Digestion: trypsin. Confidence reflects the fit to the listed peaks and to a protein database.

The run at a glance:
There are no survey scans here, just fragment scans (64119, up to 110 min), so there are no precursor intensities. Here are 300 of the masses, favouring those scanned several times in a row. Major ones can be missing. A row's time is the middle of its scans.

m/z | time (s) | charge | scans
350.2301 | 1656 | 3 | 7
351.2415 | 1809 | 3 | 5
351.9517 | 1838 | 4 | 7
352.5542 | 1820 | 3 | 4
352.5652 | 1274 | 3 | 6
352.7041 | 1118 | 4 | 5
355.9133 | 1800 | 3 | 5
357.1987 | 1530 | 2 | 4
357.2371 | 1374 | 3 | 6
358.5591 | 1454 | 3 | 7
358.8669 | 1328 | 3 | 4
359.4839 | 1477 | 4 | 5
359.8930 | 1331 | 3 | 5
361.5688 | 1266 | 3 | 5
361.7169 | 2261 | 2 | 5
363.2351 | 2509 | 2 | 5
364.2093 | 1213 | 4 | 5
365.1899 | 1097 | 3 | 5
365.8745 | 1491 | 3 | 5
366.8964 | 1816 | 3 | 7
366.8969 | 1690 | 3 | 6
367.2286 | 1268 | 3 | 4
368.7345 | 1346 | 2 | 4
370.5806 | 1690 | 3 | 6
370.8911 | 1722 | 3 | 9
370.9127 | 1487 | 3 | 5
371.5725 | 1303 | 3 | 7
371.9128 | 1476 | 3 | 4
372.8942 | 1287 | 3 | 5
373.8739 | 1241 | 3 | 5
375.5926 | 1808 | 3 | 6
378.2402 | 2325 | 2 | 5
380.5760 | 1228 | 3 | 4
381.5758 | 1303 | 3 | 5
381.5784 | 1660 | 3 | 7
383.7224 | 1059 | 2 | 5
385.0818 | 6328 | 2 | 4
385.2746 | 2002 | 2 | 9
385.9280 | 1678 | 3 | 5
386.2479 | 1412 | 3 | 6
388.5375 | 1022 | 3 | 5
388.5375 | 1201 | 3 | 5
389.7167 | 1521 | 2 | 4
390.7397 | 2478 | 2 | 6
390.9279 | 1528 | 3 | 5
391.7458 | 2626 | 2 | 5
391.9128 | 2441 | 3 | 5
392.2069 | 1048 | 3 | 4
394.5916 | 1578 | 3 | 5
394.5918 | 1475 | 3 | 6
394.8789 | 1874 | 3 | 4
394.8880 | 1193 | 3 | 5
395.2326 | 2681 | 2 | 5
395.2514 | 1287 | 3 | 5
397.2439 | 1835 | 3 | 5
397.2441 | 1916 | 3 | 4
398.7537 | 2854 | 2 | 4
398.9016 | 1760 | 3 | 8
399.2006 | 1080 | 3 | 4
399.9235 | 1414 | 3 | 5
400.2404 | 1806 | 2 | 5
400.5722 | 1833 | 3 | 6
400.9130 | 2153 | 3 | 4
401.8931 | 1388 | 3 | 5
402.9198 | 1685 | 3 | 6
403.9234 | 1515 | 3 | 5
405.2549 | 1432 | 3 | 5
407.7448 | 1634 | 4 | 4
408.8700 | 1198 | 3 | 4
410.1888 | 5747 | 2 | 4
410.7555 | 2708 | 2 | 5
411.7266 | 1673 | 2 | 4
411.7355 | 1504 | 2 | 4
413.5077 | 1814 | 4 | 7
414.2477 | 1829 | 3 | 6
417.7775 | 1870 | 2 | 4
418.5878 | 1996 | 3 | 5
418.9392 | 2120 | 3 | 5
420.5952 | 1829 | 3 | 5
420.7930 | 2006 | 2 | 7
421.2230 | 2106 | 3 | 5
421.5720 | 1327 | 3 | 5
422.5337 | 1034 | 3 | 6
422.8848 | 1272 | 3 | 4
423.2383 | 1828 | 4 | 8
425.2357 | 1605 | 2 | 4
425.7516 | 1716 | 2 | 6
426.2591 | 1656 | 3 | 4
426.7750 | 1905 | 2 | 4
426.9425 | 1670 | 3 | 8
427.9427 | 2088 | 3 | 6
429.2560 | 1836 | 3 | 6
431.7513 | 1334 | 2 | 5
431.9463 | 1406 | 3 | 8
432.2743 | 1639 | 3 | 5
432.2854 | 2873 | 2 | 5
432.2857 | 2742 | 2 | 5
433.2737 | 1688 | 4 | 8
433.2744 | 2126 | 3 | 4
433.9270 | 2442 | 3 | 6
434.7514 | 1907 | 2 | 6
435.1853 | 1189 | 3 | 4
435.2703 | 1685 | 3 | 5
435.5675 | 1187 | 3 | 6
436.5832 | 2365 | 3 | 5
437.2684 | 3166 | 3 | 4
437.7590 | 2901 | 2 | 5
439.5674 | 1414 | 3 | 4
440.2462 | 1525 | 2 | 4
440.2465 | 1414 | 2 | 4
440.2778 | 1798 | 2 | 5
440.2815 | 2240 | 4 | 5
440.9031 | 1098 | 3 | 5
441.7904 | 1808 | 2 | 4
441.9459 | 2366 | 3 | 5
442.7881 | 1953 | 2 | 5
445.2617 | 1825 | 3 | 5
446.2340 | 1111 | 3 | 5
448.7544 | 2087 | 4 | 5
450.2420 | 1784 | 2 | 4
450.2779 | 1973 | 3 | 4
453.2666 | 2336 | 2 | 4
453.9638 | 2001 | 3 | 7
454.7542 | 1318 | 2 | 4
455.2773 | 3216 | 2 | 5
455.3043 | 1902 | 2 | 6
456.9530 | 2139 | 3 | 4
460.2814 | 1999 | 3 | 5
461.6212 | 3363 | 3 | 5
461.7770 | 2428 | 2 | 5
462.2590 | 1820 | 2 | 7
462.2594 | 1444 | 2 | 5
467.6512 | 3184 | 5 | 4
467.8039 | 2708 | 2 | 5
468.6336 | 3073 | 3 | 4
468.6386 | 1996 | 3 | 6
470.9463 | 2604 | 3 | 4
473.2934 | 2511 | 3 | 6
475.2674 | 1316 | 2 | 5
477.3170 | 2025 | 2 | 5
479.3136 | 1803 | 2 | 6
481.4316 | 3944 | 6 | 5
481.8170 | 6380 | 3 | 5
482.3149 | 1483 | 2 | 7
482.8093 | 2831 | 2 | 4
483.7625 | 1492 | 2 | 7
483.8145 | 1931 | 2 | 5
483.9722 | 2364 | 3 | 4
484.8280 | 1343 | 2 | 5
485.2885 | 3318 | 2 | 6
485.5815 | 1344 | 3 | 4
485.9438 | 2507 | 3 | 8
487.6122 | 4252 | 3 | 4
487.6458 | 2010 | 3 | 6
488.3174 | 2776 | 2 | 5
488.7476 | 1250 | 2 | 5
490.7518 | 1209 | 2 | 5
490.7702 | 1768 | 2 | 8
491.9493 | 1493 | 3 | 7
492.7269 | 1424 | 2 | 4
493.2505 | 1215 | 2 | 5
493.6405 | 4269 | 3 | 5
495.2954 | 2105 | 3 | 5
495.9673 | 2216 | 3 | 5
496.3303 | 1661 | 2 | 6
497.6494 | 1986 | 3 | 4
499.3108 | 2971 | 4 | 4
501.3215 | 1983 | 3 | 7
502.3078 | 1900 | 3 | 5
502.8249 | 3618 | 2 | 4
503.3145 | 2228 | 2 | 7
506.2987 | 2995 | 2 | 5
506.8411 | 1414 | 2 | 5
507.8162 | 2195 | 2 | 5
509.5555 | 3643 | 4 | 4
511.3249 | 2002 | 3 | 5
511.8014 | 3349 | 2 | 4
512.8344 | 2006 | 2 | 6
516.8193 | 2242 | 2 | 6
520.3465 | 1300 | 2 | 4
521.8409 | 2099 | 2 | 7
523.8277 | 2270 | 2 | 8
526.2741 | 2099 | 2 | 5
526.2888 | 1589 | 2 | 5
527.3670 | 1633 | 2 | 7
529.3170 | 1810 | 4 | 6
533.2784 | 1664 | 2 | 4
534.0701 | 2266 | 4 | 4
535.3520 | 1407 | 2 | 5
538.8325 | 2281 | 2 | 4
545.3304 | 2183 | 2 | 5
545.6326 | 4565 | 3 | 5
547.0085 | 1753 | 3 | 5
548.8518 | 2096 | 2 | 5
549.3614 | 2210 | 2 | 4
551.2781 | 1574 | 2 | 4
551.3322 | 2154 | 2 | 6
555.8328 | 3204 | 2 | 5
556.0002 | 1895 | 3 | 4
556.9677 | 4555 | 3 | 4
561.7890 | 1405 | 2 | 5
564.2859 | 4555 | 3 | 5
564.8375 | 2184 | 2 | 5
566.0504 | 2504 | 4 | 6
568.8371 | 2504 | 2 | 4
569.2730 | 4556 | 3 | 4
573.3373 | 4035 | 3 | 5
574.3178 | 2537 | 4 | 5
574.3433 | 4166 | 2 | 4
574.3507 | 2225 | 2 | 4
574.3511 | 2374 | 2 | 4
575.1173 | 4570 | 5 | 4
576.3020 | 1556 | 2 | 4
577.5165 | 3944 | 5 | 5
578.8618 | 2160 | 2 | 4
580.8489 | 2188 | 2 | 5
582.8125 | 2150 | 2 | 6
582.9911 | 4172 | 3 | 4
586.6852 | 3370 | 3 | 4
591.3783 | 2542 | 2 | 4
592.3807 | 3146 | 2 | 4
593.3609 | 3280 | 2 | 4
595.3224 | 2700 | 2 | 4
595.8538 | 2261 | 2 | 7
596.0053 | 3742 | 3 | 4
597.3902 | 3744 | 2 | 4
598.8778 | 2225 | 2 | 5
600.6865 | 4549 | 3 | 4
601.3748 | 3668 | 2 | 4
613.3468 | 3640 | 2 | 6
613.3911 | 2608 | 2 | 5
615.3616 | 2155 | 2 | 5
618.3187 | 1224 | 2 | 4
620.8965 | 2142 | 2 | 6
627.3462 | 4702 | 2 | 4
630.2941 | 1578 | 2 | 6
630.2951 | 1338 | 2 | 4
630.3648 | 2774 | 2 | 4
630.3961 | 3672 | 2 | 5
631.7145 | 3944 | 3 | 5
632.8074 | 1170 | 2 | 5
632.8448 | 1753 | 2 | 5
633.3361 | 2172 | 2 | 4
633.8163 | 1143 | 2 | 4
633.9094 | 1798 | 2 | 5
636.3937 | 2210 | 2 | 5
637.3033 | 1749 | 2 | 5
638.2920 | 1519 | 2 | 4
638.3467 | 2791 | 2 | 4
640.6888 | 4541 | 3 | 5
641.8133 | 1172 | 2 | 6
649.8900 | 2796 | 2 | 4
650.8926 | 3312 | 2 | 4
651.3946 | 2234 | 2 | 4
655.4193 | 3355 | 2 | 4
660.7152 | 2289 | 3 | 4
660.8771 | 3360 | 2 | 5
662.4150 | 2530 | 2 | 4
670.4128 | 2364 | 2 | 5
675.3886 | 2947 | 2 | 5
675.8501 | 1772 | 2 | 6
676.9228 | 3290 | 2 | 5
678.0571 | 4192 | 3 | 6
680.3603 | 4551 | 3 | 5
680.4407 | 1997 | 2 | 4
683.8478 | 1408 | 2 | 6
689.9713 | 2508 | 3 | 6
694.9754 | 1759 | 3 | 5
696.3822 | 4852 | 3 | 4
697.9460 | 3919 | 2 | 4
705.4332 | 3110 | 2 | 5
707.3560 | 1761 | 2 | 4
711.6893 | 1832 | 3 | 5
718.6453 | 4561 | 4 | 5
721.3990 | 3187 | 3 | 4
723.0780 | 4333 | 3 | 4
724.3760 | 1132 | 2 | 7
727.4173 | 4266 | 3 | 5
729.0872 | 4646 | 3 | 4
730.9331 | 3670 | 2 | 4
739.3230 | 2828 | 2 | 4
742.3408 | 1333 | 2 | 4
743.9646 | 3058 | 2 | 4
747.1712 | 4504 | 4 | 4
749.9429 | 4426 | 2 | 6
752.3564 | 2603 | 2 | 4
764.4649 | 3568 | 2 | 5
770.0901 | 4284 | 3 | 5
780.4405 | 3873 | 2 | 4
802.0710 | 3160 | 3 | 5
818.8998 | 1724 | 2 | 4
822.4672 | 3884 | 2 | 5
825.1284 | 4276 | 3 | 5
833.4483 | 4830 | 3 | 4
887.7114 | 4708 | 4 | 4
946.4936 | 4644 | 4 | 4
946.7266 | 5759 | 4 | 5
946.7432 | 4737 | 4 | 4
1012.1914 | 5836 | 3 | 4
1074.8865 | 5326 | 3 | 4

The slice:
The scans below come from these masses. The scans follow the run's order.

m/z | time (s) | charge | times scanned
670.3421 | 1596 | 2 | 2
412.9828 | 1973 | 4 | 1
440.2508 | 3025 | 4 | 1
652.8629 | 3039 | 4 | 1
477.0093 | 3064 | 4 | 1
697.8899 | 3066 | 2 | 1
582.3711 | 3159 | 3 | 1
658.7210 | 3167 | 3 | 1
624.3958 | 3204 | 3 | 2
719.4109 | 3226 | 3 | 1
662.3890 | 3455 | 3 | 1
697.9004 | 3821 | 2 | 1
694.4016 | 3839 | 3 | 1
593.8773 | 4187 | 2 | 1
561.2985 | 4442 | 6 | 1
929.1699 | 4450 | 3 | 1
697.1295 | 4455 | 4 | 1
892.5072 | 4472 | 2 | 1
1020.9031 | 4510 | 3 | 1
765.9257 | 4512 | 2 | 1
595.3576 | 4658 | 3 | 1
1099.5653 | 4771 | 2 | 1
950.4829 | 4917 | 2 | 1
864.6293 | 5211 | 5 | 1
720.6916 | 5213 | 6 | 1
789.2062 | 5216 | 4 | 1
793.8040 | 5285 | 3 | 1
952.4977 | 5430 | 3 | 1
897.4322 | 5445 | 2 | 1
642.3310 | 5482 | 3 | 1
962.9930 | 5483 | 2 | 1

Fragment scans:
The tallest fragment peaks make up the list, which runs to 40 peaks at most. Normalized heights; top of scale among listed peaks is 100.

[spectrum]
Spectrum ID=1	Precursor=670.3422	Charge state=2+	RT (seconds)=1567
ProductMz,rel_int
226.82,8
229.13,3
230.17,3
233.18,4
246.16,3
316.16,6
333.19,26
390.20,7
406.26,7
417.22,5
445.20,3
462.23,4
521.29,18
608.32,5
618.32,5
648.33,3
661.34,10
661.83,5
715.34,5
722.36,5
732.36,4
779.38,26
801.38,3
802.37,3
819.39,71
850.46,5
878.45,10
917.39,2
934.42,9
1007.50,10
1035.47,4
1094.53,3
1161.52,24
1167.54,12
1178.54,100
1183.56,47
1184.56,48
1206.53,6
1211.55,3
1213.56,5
Possible identities:
  (tmtpro)-TDSNGVESAR | 99%
Fragment assignments:
229.13	y2-NH3+
246.16	y2+
316.16	y3-NH3+
333.19	y3+
406.26	b1+
445.20	y4-NH3+
462.23	y4+
521.29	b2+
608.32	b3+
618.32	y6+
661.34	precursor-H2O++
661.83	precursor-NH3++
715.34	y7-NH3+
722.36	b4+
732.36	y7+
779.38	b5+
801.38	y8-H2O+
802.37	y8-NH3+
819.39	y8+
850.46	a6+
878.45	b6+
917.39	y9-NH3+
934.42	y9+
1007.50	b7+
1094.53	b8+

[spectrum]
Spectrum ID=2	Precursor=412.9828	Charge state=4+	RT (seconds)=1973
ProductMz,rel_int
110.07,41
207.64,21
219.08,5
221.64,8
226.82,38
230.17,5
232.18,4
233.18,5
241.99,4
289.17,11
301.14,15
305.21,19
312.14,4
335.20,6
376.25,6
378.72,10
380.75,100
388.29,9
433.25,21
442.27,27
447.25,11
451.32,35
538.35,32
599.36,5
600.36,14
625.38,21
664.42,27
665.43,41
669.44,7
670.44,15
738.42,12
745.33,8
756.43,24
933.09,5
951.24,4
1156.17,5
Possible identities:
  (tmtpro)-HLNSHMSSK(tmtpro) | 99%
Fragment assignments:
110.07	imm H
221.64	b1++
305.21	cleaved tag
335.20	b3++
378.72	b4++
442.27	b1+
447.25	b5++
451.32	y1+
538.35	y2+
625.38	y3+
738.42	b4-H2O+
756.43	b4+

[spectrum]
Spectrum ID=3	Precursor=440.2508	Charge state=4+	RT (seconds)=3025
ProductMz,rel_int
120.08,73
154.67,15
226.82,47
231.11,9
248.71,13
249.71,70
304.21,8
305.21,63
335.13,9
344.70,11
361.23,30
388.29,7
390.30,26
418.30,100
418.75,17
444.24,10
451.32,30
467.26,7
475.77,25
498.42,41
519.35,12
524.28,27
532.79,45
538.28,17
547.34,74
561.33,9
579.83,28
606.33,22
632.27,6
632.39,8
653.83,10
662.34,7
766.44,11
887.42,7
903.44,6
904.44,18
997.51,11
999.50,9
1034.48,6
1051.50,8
Possible identities:
  (tmtpro)-LEFNNDNRK(tmtpro) | 99%
Fragment assignments:
120.08	imm F
304.21	y2++
305.21	cleaved tag
361.23	y3++
390.30	a1+
418.30	b1+
418.75	y4++
451.32	y1+
467.26	y5-NH3++
475.77	y5++
519.35	a2+
524.28	y6-NH3++
532.79	y6++
547.34	b2+
606.33	y7++
662.34	y8-NH3++

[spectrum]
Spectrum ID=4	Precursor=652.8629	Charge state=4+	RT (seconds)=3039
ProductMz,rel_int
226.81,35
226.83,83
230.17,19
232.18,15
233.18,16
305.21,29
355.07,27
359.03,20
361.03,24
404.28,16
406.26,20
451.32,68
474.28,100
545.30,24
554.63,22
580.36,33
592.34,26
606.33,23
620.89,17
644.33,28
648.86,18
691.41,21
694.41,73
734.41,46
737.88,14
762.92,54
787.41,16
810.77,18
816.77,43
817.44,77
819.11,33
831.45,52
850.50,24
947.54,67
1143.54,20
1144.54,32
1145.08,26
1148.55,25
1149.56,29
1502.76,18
Possible identities:
  (tmtpro)-TWVGGDK(tmtpro)DGHPGVNEK(tmtpro) | 99%
Fragment assignments:
305.21	cleaved tag
406.26	b1+
451.32	y1+
474.28	y6++
554.63	b10+++
580.36	y2+
592.34	b2+
691.41	b3+
694.41	y3+
734.41	b8++
762.92	b9++
831.45	b10++
850.50	y5+
947.54	y6+

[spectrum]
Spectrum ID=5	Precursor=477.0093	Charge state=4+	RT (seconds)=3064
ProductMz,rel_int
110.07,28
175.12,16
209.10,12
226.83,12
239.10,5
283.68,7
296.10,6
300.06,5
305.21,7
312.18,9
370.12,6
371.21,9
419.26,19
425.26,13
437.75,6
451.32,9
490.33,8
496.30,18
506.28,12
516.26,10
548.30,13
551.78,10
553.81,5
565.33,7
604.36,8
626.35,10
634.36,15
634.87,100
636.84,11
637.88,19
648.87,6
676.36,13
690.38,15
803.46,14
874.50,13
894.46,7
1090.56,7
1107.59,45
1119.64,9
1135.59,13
Possible identities:
  (tmtpro)-NEQFAHALGHALHR | 99%
Fragment assignments:
110.07	imm H
175.12	y1+
209.10	AH internal
305.21	cleaved tag
312.18	y2+
419.26	b1+
425.26	y3+
437.75	y8++
496.30	y4+
506.28	y9++
516.26	b6++
548.30	b2+
551.78	b7++
636.84	b9++
676.36	b3+
690.38	y6+
803.46	y7+
874.50	y8+
894.46	b5+

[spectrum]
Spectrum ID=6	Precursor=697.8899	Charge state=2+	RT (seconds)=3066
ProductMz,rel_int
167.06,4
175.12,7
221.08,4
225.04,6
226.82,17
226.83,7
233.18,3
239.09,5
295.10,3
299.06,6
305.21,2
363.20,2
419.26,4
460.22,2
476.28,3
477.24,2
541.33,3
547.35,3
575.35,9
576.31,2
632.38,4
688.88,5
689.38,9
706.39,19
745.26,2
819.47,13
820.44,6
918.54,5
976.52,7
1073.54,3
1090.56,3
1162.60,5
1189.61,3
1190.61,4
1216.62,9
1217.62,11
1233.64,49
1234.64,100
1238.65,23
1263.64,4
Possible identities:
  (tmtpro)-NGVMIVNTSR | 99%
Fragment assignments:
175.12	y1+
305.21	cleaved tag
363.20	y3+
419.26	b1+
460.22	y4-NH3+
476.28	b2+
477.24	y4+
547.35	a3+
575.35	b3+
576.31	y5+
688.88	precursor-H2O++
706.39	b4+
819.47	b5+
820.44	y7+
918.54	b6+
976.52	y9+

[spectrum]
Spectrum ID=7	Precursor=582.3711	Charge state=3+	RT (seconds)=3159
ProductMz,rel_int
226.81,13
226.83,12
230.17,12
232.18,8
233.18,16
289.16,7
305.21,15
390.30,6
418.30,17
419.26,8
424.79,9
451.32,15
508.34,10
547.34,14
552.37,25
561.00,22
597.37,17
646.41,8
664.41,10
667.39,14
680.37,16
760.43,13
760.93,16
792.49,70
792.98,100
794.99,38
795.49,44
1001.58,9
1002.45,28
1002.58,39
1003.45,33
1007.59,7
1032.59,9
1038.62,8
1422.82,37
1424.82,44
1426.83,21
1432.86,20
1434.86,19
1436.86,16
Possible identities:
  (tmtpro)-LEVK(tmtpro)DTK(tmtpro) | 95%
Fragment assignments:
305.21	cleaved tag
390.30	a1+
418.30	b1+
451.32	y1+
547.34	b2+
552.37	y2+
597.37	b5++
646.41	b3+
664.41	y6++
667.39	y3+

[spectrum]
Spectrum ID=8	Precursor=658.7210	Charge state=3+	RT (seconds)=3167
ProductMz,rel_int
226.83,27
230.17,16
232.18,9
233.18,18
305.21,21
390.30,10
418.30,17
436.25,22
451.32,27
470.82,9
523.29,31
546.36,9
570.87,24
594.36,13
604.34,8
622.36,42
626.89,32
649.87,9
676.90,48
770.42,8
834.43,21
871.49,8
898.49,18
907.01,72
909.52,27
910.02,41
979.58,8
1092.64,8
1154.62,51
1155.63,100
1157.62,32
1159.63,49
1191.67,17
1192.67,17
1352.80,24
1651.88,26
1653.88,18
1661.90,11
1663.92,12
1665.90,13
Possible identities:
  (tmtpro)-MSVPDAEGK(tmtpro)K(tmtpro) | 99%
Fragment assignments:
305.21	cleaved tag
436.25	b1+
451.32	y1+
470.82	y3++
523.29	b2+
570.87	y5++
594.36	a3+
604.34	b3-H2O+
622.36	b3+
676.90	y7++
834.43	b5+
1352.80	y7+

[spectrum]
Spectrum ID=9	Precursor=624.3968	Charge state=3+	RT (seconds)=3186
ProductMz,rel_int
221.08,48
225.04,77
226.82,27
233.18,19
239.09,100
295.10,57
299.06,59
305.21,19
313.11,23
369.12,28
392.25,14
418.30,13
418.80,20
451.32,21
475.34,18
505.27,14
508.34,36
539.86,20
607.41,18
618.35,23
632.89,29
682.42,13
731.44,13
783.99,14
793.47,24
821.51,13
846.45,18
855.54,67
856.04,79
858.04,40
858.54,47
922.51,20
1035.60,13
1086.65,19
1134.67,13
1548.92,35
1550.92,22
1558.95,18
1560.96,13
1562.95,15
Possible identities:
  (tmtpro)-K(tmtpro)VIEGEVGK(tmtpro) | 99%
Fragment assignments:
305.21	cleaved tag
418.80	b2++
451.32	y1+
475.34	b3++
508.34	y2+
539.86	b4++
607.41	y3+
632.89	b6++
682.42	b7++
793.47	y5+
922.51	y6+
1035.60	y7+
1134.67	y8+

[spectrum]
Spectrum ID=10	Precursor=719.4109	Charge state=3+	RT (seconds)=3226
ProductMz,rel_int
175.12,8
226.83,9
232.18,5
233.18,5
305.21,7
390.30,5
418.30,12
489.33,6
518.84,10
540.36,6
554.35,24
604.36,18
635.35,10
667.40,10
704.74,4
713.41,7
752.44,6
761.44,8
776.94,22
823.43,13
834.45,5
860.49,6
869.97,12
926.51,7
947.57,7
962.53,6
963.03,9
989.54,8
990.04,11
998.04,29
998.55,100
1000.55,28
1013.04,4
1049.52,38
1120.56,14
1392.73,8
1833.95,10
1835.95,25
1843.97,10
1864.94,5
Possible identities:
  (tmtpro)-LADK(tmtpro)APESTPTVYR | 99%
Fragment assignments:
175.12	y1+
305.21	cleaved tag
390.30	a1+
418.30	b1+
489.33	b2+
518.84	b4++
554.35	b5++
604.36	b3+
635.35	y5+
667.40	b7++
713.41	precursor-H2O+++
752.44	b9-H2O++
761.44	b9++
776.94	y11++
823.43	y7+
834.45	y12++
860.49	b11++
869.97	y13++
1049.52	y9+
1120.56	y10+

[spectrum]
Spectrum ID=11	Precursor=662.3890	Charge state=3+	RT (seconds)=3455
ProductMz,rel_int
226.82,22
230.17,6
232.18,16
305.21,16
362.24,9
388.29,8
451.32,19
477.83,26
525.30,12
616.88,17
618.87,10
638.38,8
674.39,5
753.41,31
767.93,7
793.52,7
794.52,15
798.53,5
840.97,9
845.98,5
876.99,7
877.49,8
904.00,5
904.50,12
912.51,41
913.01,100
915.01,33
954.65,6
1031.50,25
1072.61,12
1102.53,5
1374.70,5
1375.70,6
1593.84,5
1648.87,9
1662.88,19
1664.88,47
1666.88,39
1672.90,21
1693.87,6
Possible identities:
  (tmtpro)-GYLDYDAK(tmtpro)K(tmtpro) | 99%
Fragment assignments:
305.21	cleaved tag
362.24	b1+
451.32	y1+
477.83	y3++
525.30	b2+
616.88	y5++
638.38	b3+
674.39	y6++
753.41	b4+
767.93	b8++
954.65	y3+
1031.50	b6+
1102.53	b7+

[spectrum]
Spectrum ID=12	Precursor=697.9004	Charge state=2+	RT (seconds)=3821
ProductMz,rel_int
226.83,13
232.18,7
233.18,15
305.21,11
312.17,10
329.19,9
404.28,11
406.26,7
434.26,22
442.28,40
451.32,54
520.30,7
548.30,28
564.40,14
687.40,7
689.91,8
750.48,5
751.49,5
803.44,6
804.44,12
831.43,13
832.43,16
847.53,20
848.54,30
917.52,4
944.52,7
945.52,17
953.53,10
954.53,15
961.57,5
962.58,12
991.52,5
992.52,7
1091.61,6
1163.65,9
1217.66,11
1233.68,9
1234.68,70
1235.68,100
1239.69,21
Possible identities:
  (tmtpro)-VIGYTDLPGR | 90%
Fragment assignments:
305.21	cleaved tag
312.17	y3-NH3+
329.19	y3+
404.28	b1+
442.28	y4+
953.53	b6+
991.52	y9+
1163.65	b8+

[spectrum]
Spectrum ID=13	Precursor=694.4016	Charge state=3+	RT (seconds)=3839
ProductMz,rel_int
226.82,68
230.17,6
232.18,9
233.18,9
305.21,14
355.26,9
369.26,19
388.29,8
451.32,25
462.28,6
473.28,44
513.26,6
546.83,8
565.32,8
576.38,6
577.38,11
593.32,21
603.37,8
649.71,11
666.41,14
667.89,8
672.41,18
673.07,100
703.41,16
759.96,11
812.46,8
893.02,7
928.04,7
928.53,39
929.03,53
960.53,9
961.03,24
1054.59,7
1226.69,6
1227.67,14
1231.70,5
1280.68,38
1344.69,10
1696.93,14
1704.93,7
Possible identities:
  (tmtpro)-K(tmtpro)PEEIEALM(ox)VAAR | 90%
Fragment assignments:
305.21	cleaved tag
369.26	b1++
546.83	b4++
603.37	b5++
667.89	b6++
673.07	precursor-CH4SO+++
703.41	b7++
759.96	b8++
812.46	y8-CH4SO+
1054.59	y10-CH4SO+
1280.68	y12-CH4SO+
1344.69	y12+

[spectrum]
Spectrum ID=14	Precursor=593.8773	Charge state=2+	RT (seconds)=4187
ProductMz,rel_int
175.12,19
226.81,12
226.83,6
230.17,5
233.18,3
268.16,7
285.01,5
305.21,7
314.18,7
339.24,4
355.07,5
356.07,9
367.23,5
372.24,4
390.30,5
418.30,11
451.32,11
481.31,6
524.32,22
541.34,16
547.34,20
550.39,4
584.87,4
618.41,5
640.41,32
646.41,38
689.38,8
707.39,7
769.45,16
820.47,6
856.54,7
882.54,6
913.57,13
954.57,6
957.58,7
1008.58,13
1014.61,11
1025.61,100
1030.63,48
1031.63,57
Possible identities:
  (tmtpro)-IEVPLGVR | 99%
Fragment assignments:
175.12	y1+
268.16	PLG internal
305.21	cleaved tag
314.18	y3-NH3+
367.23	VPLG internal
390.30	a1+
418.30	b1+
524.32	y5-NH3+
541.34	y5+
547.34	b2+
584.87	precursor-H2O++
618.41	a3+
640.41	y6+
646.41	b3+
769.45	y7+
856.54	b5+
913.57	b6+

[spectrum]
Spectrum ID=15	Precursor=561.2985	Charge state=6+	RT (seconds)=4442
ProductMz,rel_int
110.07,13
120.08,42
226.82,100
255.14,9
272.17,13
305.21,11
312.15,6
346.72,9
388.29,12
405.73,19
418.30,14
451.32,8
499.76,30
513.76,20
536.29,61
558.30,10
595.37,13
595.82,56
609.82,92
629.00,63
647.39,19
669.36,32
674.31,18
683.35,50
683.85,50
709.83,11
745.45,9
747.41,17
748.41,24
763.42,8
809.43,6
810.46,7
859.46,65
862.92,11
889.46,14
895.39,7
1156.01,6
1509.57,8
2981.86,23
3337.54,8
Possible identities:
  (tmtpro)-RHPDGFGFFIPDDK(tmtpro)EHPDVYIPR | 90%
Fragment assignments:
110.07	imm H
120.08	imm F
255.14	y2-NH3+
272.17	y2+
305.21	cleaved tag
312.15	PDV internal
405.73	b4++
536.29	b7++
558.30	y11+++
609.82	b8++
629.00	y13+++
647.39	y5+
683.35	b9++
683.85	b9++ isotope
810.46	b4+
859.46	y7+
889.46	PDDK(tmtpro)E internal

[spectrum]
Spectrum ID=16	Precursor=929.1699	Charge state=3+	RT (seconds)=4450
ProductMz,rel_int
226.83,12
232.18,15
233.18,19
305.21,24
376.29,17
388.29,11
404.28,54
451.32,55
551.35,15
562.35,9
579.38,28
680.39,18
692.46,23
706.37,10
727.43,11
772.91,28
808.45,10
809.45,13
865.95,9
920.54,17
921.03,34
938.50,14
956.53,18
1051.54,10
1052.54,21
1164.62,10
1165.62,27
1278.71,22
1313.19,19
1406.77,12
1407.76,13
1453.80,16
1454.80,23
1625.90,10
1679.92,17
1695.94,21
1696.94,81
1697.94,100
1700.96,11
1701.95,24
Possible identities:
  (tmtpro)-GQTDK(tmtpro)QYDWVTQFEK(tmtpro) | 90%
Fragment assignments:
305.21	cleaved tag
451.32	y1+
562.35	y2-H2O+
706.37	b4+
727.43	y3+
772.91	b8++
865.95	b9++
956.53	y5+
Likely also present: (tmtpro)-VFEQENLLQK(tmtpro), 2+, precursor 928.54. Ions: b2+ 551.35, y2+ 579.38, b3+ 680.39, y3+ 692.46, b4+ 808.45, b6+ 1051.54, b7+ 1164.62

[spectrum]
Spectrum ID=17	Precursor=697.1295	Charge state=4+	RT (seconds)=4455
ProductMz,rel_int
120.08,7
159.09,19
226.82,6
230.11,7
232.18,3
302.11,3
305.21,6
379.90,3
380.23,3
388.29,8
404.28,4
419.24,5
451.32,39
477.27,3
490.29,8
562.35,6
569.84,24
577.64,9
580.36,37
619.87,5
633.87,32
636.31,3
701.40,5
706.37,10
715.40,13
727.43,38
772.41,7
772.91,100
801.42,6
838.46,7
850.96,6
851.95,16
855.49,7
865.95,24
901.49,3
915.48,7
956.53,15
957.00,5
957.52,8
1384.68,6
The same neutral mass as scan 16, at another charge and at about the same time. The peaks in common include that scan's b4+, b8++, b9++, y1+, y3+ and y5+.
Possible identities:
  (tmtpro)-GQTDK(tmtpro)QYDWVTQFEK(tmtpro) | 99%
Fragment assignments:
120.08	imm F
159.09	imm W
230.11	QT internal
302.11	DW internal
305.21	cleaved tag
419.24	y4-H2O++
451.32	y1+
490.29	b2+
562.35	y2-H2O+
569.84	b5++
580.36	y2+
633.87	b6++
706.37	b4+
715.40	b7++
727.43	y3+
772.91	b8++
838.46	y4-NH3+
855.49	y4+
865.95	b9++
915.48	b10++
956.53	y5+
957.00	b11-H2O++

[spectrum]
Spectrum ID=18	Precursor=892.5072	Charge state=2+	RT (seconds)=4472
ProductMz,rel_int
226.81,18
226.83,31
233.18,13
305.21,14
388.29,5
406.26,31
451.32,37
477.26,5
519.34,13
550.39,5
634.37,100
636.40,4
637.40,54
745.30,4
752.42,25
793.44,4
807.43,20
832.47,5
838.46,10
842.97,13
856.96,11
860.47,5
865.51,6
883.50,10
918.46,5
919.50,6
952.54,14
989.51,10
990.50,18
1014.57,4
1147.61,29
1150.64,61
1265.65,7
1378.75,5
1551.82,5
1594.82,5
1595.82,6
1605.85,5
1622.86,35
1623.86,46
Possible identities:
  (tmtpro)-TIDPTSIDWK(tmtpro) | 99%
Fragment assignments:
305.21	cleaved tag
406.26	b1+
451.32	y1+
519.34	b2+
634.37	b3+
637.40	y2+
752.42	y3+
832.47	b5+
865.51	y4+
883.50	precursor-H2O++
919.50	b6+
952.54	y5+
1014.57	b7-H2O+
1147.61	b8+
1150.64	y7+
1265.65	y8+
1378.75	y9+

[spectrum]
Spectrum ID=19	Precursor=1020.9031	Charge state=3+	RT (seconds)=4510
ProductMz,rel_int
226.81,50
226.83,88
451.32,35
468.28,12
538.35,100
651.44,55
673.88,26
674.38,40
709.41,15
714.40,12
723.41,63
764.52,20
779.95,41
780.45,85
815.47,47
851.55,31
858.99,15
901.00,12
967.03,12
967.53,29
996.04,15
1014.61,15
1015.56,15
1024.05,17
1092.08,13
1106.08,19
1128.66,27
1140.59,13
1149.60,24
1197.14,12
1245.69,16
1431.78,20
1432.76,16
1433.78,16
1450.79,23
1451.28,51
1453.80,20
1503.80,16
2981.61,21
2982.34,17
Possible identities:
  (tmtpro)-YSK(tmtpro)EETVLASTDGGYSLISK(tmtpro) | 99%
Fragment assignments:
451.32	y1+
468.28	b1+
538.35	y2+
651.44	y3+
673.88	b6++
674.38	b6++ isotope
714.40	b7-H2O++
723.41	b7++
764.52	y4+
779.95	b8++
815.47	b9++
851.55	y5+
858.99	b10++
901.00	b11-NH3++
967.03	b12++
967.53	b12++ isotope
1014.61	y6+
1024.05	b14++
1128.66	y8+
1140.59	b16-NH3++
1245.69	b5+

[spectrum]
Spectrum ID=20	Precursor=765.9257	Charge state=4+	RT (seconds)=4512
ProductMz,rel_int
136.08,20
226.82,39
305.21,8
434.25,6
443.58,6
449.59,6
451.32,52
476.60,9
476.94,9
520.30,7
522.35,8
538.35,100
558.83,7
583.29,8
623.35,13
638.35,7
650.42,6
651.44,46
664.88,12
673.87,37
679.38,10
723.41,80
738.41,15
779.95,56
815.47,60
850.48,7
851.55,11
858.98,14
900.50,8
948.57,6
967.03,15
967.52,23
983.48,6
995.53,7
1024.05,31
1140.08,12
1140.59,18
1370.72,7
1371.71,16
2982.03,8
Same neutral mass as scan 19, at another charge and at about the same time. The peaks in common include that scan's b9++, b10++, b12++, b14++, y1+, y2+, y3+ and y5+.
Possible identities:
  (tmtpro)-YSK(tmtpro)EETVLASTDGGYSLISK(tmtpro) | 99%
Fragment assignments:
136.08	imm Y
305.21	cleaved tag
451.32	y1+
538.35	y2+
558.83	b4++
623.35	b5++
651.44	y3+
664.88	b6-H2O++
673.87	b6++
723.41	b7++
779.95	b8++
815.47	b9++
850.48	b10-NH3++
851.55	y5+
858.98	b10++
900.50	b11-H2O++
967.03	b12++
967.52	b12++ isotope
995.53	b13++
1024.05	b14++
1140.08	b16-H2O++
1140.59	b16-NH3++

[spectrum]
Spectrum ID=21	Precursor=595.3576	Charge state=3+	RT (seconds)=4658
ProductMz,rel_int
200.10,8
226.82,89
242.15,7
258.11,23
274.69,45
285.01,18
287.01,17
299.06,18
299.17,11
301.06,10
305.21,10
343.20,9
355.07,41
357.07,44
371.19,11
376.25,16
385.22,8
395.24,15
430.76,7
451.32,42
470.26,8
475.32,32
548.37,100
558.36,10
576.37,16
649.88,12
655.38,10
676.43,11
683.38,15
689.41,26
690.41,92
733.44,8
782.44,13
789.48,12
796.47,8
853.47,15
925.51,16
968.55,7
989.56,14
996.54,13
Possible identities:
  AADIVLQAAIAAGAPK(tmtpro) | 99%
Fragment assignments:
200.10	AAG internal
258.11	b3+
274.69	y2++
305.21	cleaved tag
343.20	a4+
371.19	b4+
451.32	y1+
470.26	b5+
548.37	y2+
676.43	y4+
782.44	b8+
853.47	b9+

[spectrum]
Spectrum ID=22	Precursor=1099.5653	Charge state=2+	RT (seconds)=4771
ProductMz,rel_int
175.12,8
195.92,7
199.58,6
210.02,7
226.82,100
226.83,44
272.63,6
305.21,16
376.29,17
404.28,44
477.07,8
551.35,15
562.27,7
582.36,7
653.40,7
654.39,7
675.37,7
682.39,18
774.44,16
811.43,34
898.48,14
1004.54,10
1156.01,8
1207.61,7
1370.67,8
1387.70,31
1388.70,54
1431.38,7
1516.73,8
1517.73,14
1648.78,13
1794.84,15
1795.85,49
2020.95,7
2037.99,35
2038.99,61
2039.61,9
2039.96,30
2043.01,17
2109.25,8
Possible identities:
  (tmtpro)-VFMQ(deam)PASEGTGIIAGGAMR | 90%
Fragment assignments:
175.12	y1+
305.21	cleaved tag
376.29	a1+
404.28	b1+
551.35	b2+
562.27	y6+
654.39	a3+
675.37	y7+
682.39	b3+
811.43	b4+
1370.67	y15-NH3+
1387.70	y15+
1516.73	y16+
1517.73	y16+ isotope
1794.84	y18+

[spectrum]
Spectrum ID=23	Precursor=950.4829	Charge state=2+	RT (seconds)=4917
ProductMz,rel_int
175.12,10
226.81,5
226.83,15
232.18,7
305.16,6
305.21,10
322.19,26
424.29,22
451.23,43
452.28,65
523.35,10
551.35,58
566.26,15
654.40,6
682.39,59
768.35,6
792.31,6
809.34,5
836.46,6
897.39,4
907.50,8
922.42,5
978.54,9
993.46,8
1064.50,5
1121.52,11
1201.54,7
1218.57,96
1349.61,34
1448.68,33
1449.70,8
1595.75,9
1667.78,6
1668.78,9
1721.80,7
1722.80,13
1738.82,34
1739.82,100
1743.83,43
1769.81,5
Possible identities:
  (tmtpro)-FVMPGAALNEDEFR | 99%
Fragment assignments:
175.12	y1+
305.16	y2-NH3+
305.21	cleaved tag
322.19	y2+
424.29	a1+
451.23	y3+
452.28	b1+
523.35	a2+
551.35	b2+
566.26	y4+
654.40	a3+
682.39	b3+
792.31	y6-NH3+
809.34	y6+
836.46	b5+
907.50	b6+
922.42	y7+
978.54	b7+
993.46	y8+
1064.50	y9+
1121.52	y10+
1201.54	y11-NH3+
1218.57	y11+
1349.61	y12+
1448.68	y13+

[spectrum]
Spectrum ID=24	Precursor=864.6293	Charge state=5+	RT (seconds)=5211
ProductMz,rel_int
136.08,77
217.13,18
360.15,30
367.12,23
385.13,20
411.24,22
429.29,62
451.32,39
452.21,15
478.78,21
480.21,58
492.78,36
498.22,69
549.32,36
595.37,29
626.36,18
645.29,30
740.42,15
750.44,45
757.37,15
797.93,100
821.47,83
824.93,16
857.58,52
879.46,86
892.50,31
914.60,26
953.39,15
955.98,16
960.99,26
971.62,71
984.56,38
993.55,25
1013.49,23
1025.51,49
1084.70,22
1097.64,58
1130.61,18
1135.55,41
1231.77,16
Possible identities:
  (tmtpro)-IFANPHLPGIDDYYEPFDFDYQNLHTAPEGSK(tmtpro) | 99%
Fragment assignments:
136.08	imm Y
360.15	PFD internal
411.24	y5++
451.32	y1+
492.78	b6++
498.22	PGIDD internal
549.32	b7++
595.37	y3+
626.36	b9++
740.42	b11++
750.44	b4+
757.37	y17+++
797.93	b12++
821.47	y5+
824.93	y12++
879.46	b13++
892.50	y6+
955.98	y14++
960.99	b14++
984.56	b6+
993.55	y7+
1013.49	y15++
1025.51	b15++
1097.64	b7+
1130.61	y8+
1135.55	y17++

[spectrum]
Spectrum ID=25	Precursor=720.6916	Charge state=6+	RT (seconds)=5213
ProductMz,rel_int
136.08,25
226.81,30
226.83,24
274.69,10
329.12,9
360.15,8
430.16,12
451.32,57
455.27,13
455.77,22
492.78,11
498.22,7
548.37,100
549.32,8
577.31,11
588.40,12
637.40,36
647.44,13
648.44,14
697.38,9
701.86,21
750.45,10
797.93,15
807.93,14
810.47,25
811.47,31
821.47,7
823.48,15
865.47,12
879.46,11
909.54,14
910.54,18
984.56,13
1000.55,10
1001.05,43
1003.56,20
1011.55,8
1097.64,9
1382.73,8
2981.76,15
Same neutral mass as scan 24, in a different charge state and at about the same time. Shared peaks include that scan's b6+, b6++, b7+, b7++, b12++, b13++, y1+ and y5+.
Possible identities:
  (tmtpro)-IFANPHLPGIDDYYEPFDFDYQNLHTAPEGSK(tmtpro) | 60%
Fragment assignments:
136.08	imm Y
360.15	PFD internal
451.32	y1+
492.78	b6++
498.22	PGIDD internal
549.32	b7++
750.45	b4+
797.93	b12++
821.47	y5+
879.46	b13++
984.56	b6+
1097.64	b7+

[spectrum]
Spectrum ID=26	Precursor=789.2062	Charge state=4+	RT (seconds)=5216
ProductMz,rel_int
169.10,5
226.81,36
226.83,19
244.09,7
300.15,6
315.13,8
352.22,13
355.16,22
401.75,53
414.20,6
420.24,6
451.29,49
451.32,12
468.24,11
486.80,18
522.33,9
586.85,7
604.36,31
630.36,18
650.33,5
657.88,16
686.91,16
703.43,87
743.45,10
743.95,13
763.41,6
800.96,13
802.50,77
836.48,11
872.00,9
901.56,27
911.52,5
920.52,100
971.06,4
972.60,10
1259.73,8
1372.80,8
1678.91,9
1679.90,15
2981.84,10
Possible identities:
  (tmtpro)-DIAVVVAENVPAADILSEC(cam)K(tmtpro)K(tmtpro) | 99%
Fragment assignments:
169.10	PA internal
244.09	EN internal
300.15	VAE internal
315.13	AEN internal
355.16	PAAD internal
414.20	VAEN internal
420.24	b1+
451.32	y1+
468.24	PAADI internal
522.33	y3++
586.85	y4++
604.36	b3+
630.36	y5++
686.91	y6++
703.43	b4+
743.45	y7++
743.95	y7++ isotope
800.96	y8++
802.50	b5+
836.48	y9++
872.00	y10++
901.56	b6+
911.52	y11-H2O++
920.52	y11++
972.60	b7+
1259.73	y5+
1372.80	y6+

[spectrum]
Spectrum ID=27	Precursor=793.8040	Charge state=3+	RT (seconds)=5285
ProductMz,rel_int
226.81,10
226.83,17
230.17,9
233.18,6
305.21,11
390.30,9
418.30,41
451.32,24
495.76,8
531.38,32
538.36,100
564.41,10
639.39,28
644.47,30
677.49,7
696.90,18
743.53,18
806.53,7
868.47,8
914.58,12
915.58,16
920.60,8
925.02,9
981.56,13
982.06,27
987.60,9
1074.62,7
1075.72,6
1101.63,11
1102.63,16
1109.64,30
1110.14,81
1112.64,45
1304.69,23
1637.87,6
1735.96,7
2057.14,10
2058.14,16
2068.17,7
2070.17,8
Possible identities:
  (tmtpro)-LLIVEDDSDIRELLK(tmtpro) | 99%
Fragment assignments:
305.21	cleaved tag
390.30	a1+
418.30	b1+
451.32	y1+
531.38	b2+
538.36	y6++
564.41	y2+
639.39	y8++
644.47	b3+
677.49	y3+
696.90	y9++
743.53	b4+
806.53	y4+
868.47	y12++
925.02	y13++
981.56	y14++
982.06	y14++ isotope
987.60	b6+
1075.72	y6+
1102.63	b7+
1304.69	b9+

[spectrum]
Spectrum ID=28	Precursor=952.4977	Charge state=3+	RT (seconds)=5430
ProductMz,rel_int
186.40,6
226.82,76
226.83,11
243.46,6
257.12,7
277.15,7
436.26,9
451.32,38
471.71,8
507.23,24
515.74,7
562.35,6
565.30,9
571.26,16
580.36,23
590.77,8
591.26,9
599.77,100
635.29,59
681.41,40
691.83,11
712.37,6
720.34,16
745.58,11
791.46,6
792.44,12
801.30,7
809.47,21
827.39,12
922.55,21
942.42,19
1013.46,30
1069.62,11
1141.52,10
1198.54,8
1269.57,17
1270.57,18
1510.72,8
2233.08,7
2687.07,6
Possible identities:
  (tmtpro)-MEFDDAQGALGAYLFLQTEK(tmtpro) | 99%
Fragment assignments:
257.12	AQG internal
277.15	YL internal
436.26	b1+
451.32	y1+
562.35	y2-H2O+
565.30	b2+
580.36	y2+
681.41	y3+
712.37	b3+
791.46	y4-H2O+
792.44	y4-NH3+
809.47	y4+
827.39	b4+
922.55	y5+
942.42	b5+
1013.46	b6+
1069.62	y6+
1141.52	b7+
1198.54	b8+
1269.57	b9+
1270.57	b9+ isotope
1510.72	b12+

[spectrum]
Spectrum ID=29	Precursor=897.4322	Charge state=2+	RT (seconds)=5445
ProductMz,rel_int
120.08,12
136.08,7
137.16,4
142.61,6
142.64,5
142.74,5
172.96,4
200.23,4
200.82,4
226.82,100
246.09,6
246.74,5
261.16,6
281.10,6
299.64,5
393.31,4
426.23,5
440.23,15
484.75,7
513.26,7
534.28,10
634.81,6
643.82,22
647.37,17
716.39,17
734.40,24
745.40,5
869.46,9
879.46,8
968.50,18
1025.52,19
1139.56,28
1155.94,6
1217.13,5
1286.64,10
Possible identities:
  (tmtpro)-NDLSYAGNFLNMM | 99%
Fragment assignments:
120.08	imm F
136.08	imm Y
246.09	NM internal
261.16	FL internal
281.10	y2+
534.28	b2+
647.37	b3+
716.39	b4-H2O+
734.40	b4+
879.46	b5-H2O+
968.50	b6+
1025.52	b7+
1139.56	b8+
1286.64	b9+

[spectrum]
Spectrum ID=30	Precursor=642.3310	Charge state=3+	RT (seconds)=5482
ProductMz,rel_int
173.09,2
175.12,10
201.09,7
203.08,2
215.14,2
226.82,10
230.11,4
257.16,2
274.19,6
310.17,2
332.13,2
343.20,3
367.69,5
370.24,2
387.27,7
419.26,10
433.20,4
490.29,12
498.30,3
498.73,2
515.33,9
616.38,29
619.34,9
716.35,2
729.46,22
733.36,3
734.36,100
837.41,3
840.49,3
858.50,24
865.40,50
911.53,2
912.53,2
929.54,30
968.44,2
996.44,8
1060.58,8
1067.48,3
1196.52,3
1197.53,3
Possible identities:
  (tmtpro)-NAEDMMAELTQLVR | 99%
Fragment assignments:
173.09	AE-CO internal
175.12	y1+
201.09	AE internal
203.08	MA internal
215.14	LT internal
230.11	TQ internal
257.16	y2-NH3+
274.19	y2+
332.13	MAE internal
343.20	LTQ internal
370.24	y3-NH3+
387.27	y3+
419.26	b1+
490.29	b2+
498.30	y4-NH3+
515.33	y4+
616.38	y5+
619.34	b3+
716.35	b4-H2O+
729.46	y6+
734.36	b4+
837.41	a5+
840.49	y7-H2O+
858.50	y7+
865.40	b5+
911.53	y8-H2O+
912.53	y8-H2O+ isotope
929.54	y8+
968.44	a6+
996.44	b6+
1060.58	y9+
1067.48	b7+
1196.52	b8+

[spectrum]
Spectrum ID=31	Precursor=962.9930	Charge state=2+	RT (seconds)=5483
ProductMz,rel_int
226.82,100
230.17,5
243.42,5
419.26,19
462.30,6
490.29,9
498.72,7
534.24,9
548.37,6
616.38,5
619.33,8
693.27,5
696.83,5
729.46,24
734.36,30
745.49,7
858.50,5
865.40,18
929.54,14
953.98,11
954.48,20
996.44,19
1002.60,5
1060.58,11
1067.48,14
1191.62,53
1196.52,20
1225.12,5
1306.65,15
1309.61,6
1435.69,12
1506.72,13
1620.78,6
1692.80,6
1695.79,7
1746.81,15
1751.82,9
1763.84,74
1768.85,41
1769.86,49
The same neutral mass as scan 30, at another charge and at about the same time. Shared peaks include scan 30's b6+, b7+, b8+, y5+, y6+, y7+, y8+ and y9+.
Possible identities:
  (tmtpro)-NAEDMMAELTQLVR | 99%
Fragment assignments:
419.26	b1+
462.30	a2+
490.29	b2+
616.38	y5+
619.33	b3+
729.46	y6+
734.36	b4+
858.50	y7+
865.40	b5+
929.54	y8+
953.98	precursor-H2O++
954.48	precursor-NH3++
996.44	b6+
1060.58	y9+
1067.48	b7+
1191.62	y10+
1196.52	b8+
1306.65	y11+
1309.61	b9+
1435.69	y12+
1506.72	y13+

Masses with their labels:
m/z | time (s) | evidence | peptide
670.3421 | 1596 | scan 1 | (tmtpro)-TDSNGVESAR
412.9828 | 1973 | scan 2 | (tmtpro)-HLNSHMSSK(tmtpro)
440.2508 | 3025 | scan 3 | (tmtpro)-LEFNNDNRK(tmtpro)
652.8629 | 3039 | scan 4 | (tmtpro)-TWVGGDK(tmtpro)DGHPGVNEK(tmtpro)
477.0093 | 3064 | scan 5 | (tmtpro)-NEQFAHALGHALHR
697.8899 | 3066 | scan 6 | (tmtpro)-NGVMIVNTSR
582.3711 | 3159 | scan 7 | (tmtpro)-LEVK(tmtpro)DTK(tmtpro)
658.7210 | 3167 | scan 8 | (tmtpro)-MSVPDAEGK(tmtpro)K(tmtpro)
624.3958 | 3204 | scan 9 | (tmtpro)-K(tmtpro)VIEGEVGK(tmtpro)
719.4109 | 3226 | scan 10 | (tmtpro)-LADK(tmtpro)APESTPTVYR
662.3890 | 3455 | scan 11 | (tmtpro)-GYLDYDAK(tmtpro)K(tmtpro)
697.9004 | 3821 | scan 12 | (tmtpro)-VIGYTDLPGR
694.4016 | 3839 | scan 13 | (tmtpro)-K(tmtpro)PEEIEALM(ox)VAAR
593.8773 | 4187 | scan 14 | (tmtpro)-IEVPLGVR
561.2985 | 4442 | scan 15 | (tmtpro)-RHPDGFGFFIPDDK(tmtpro)EHPDVYIPR
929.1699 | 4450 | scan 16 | (tmtpro)-GQTDK(tmtpro)QYDWVTQFEK(tmtpro)
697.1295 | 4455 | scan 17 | (tmtpro)-GQTDK(tmtpro)QYDWVTQFEK(tmtpro)
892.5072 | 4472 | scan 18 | (tmtpro)-TIDPTSIDWK(tmtpro)
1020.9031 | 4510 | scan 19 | (tmtpro)-YSK(tmtpro)EETVLASTDGGYSLISK(tmtpro)
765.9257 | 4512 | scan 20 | (tmtpro)-YSK(tmtpro)EETVLASTDGGYSLISK(tmtpro)
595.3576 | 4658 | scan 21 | AADIVLQAAIAAGAPK(tmtpro)
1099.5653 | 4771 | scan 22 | (tmtpro)-VFMQ(deam)PASEGTGIIAGGAMR
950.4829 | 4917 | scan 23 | (tmtpro)-FVMPGAALNEDEFR
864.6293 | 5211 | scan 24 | (tmtpro)-IFANPHLPGIDDYYEPFDFDYQNLHTAPEGSK(tmtpro)
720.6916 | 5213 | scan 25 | (tmtpro)-IFANPHLPGIDDYYEPFDFDYQNLHTAPEGSK(tmtpro) (uncertain)
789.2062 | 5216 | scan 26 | (tmtpro)-DIAVVVAENVPAADILSEC(cam)K(tmtpro)K(tmtpro)
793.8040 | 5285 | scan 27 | (tmtpro)-LLIVEDDSDIRELLK(tmtpro)
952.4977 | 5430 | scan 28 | (tmtpro)-MEFDDAQGALGAYLFLQTEK(tmtpro)
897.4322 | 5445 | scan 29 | (tmtpro)-NDLSYAGNFLNMM
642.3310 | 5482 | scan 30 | (tmtpro)-NAEDMMAELTQLVR
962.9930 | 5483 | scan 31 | (tmtpro)-NAEDMMAELTQLVR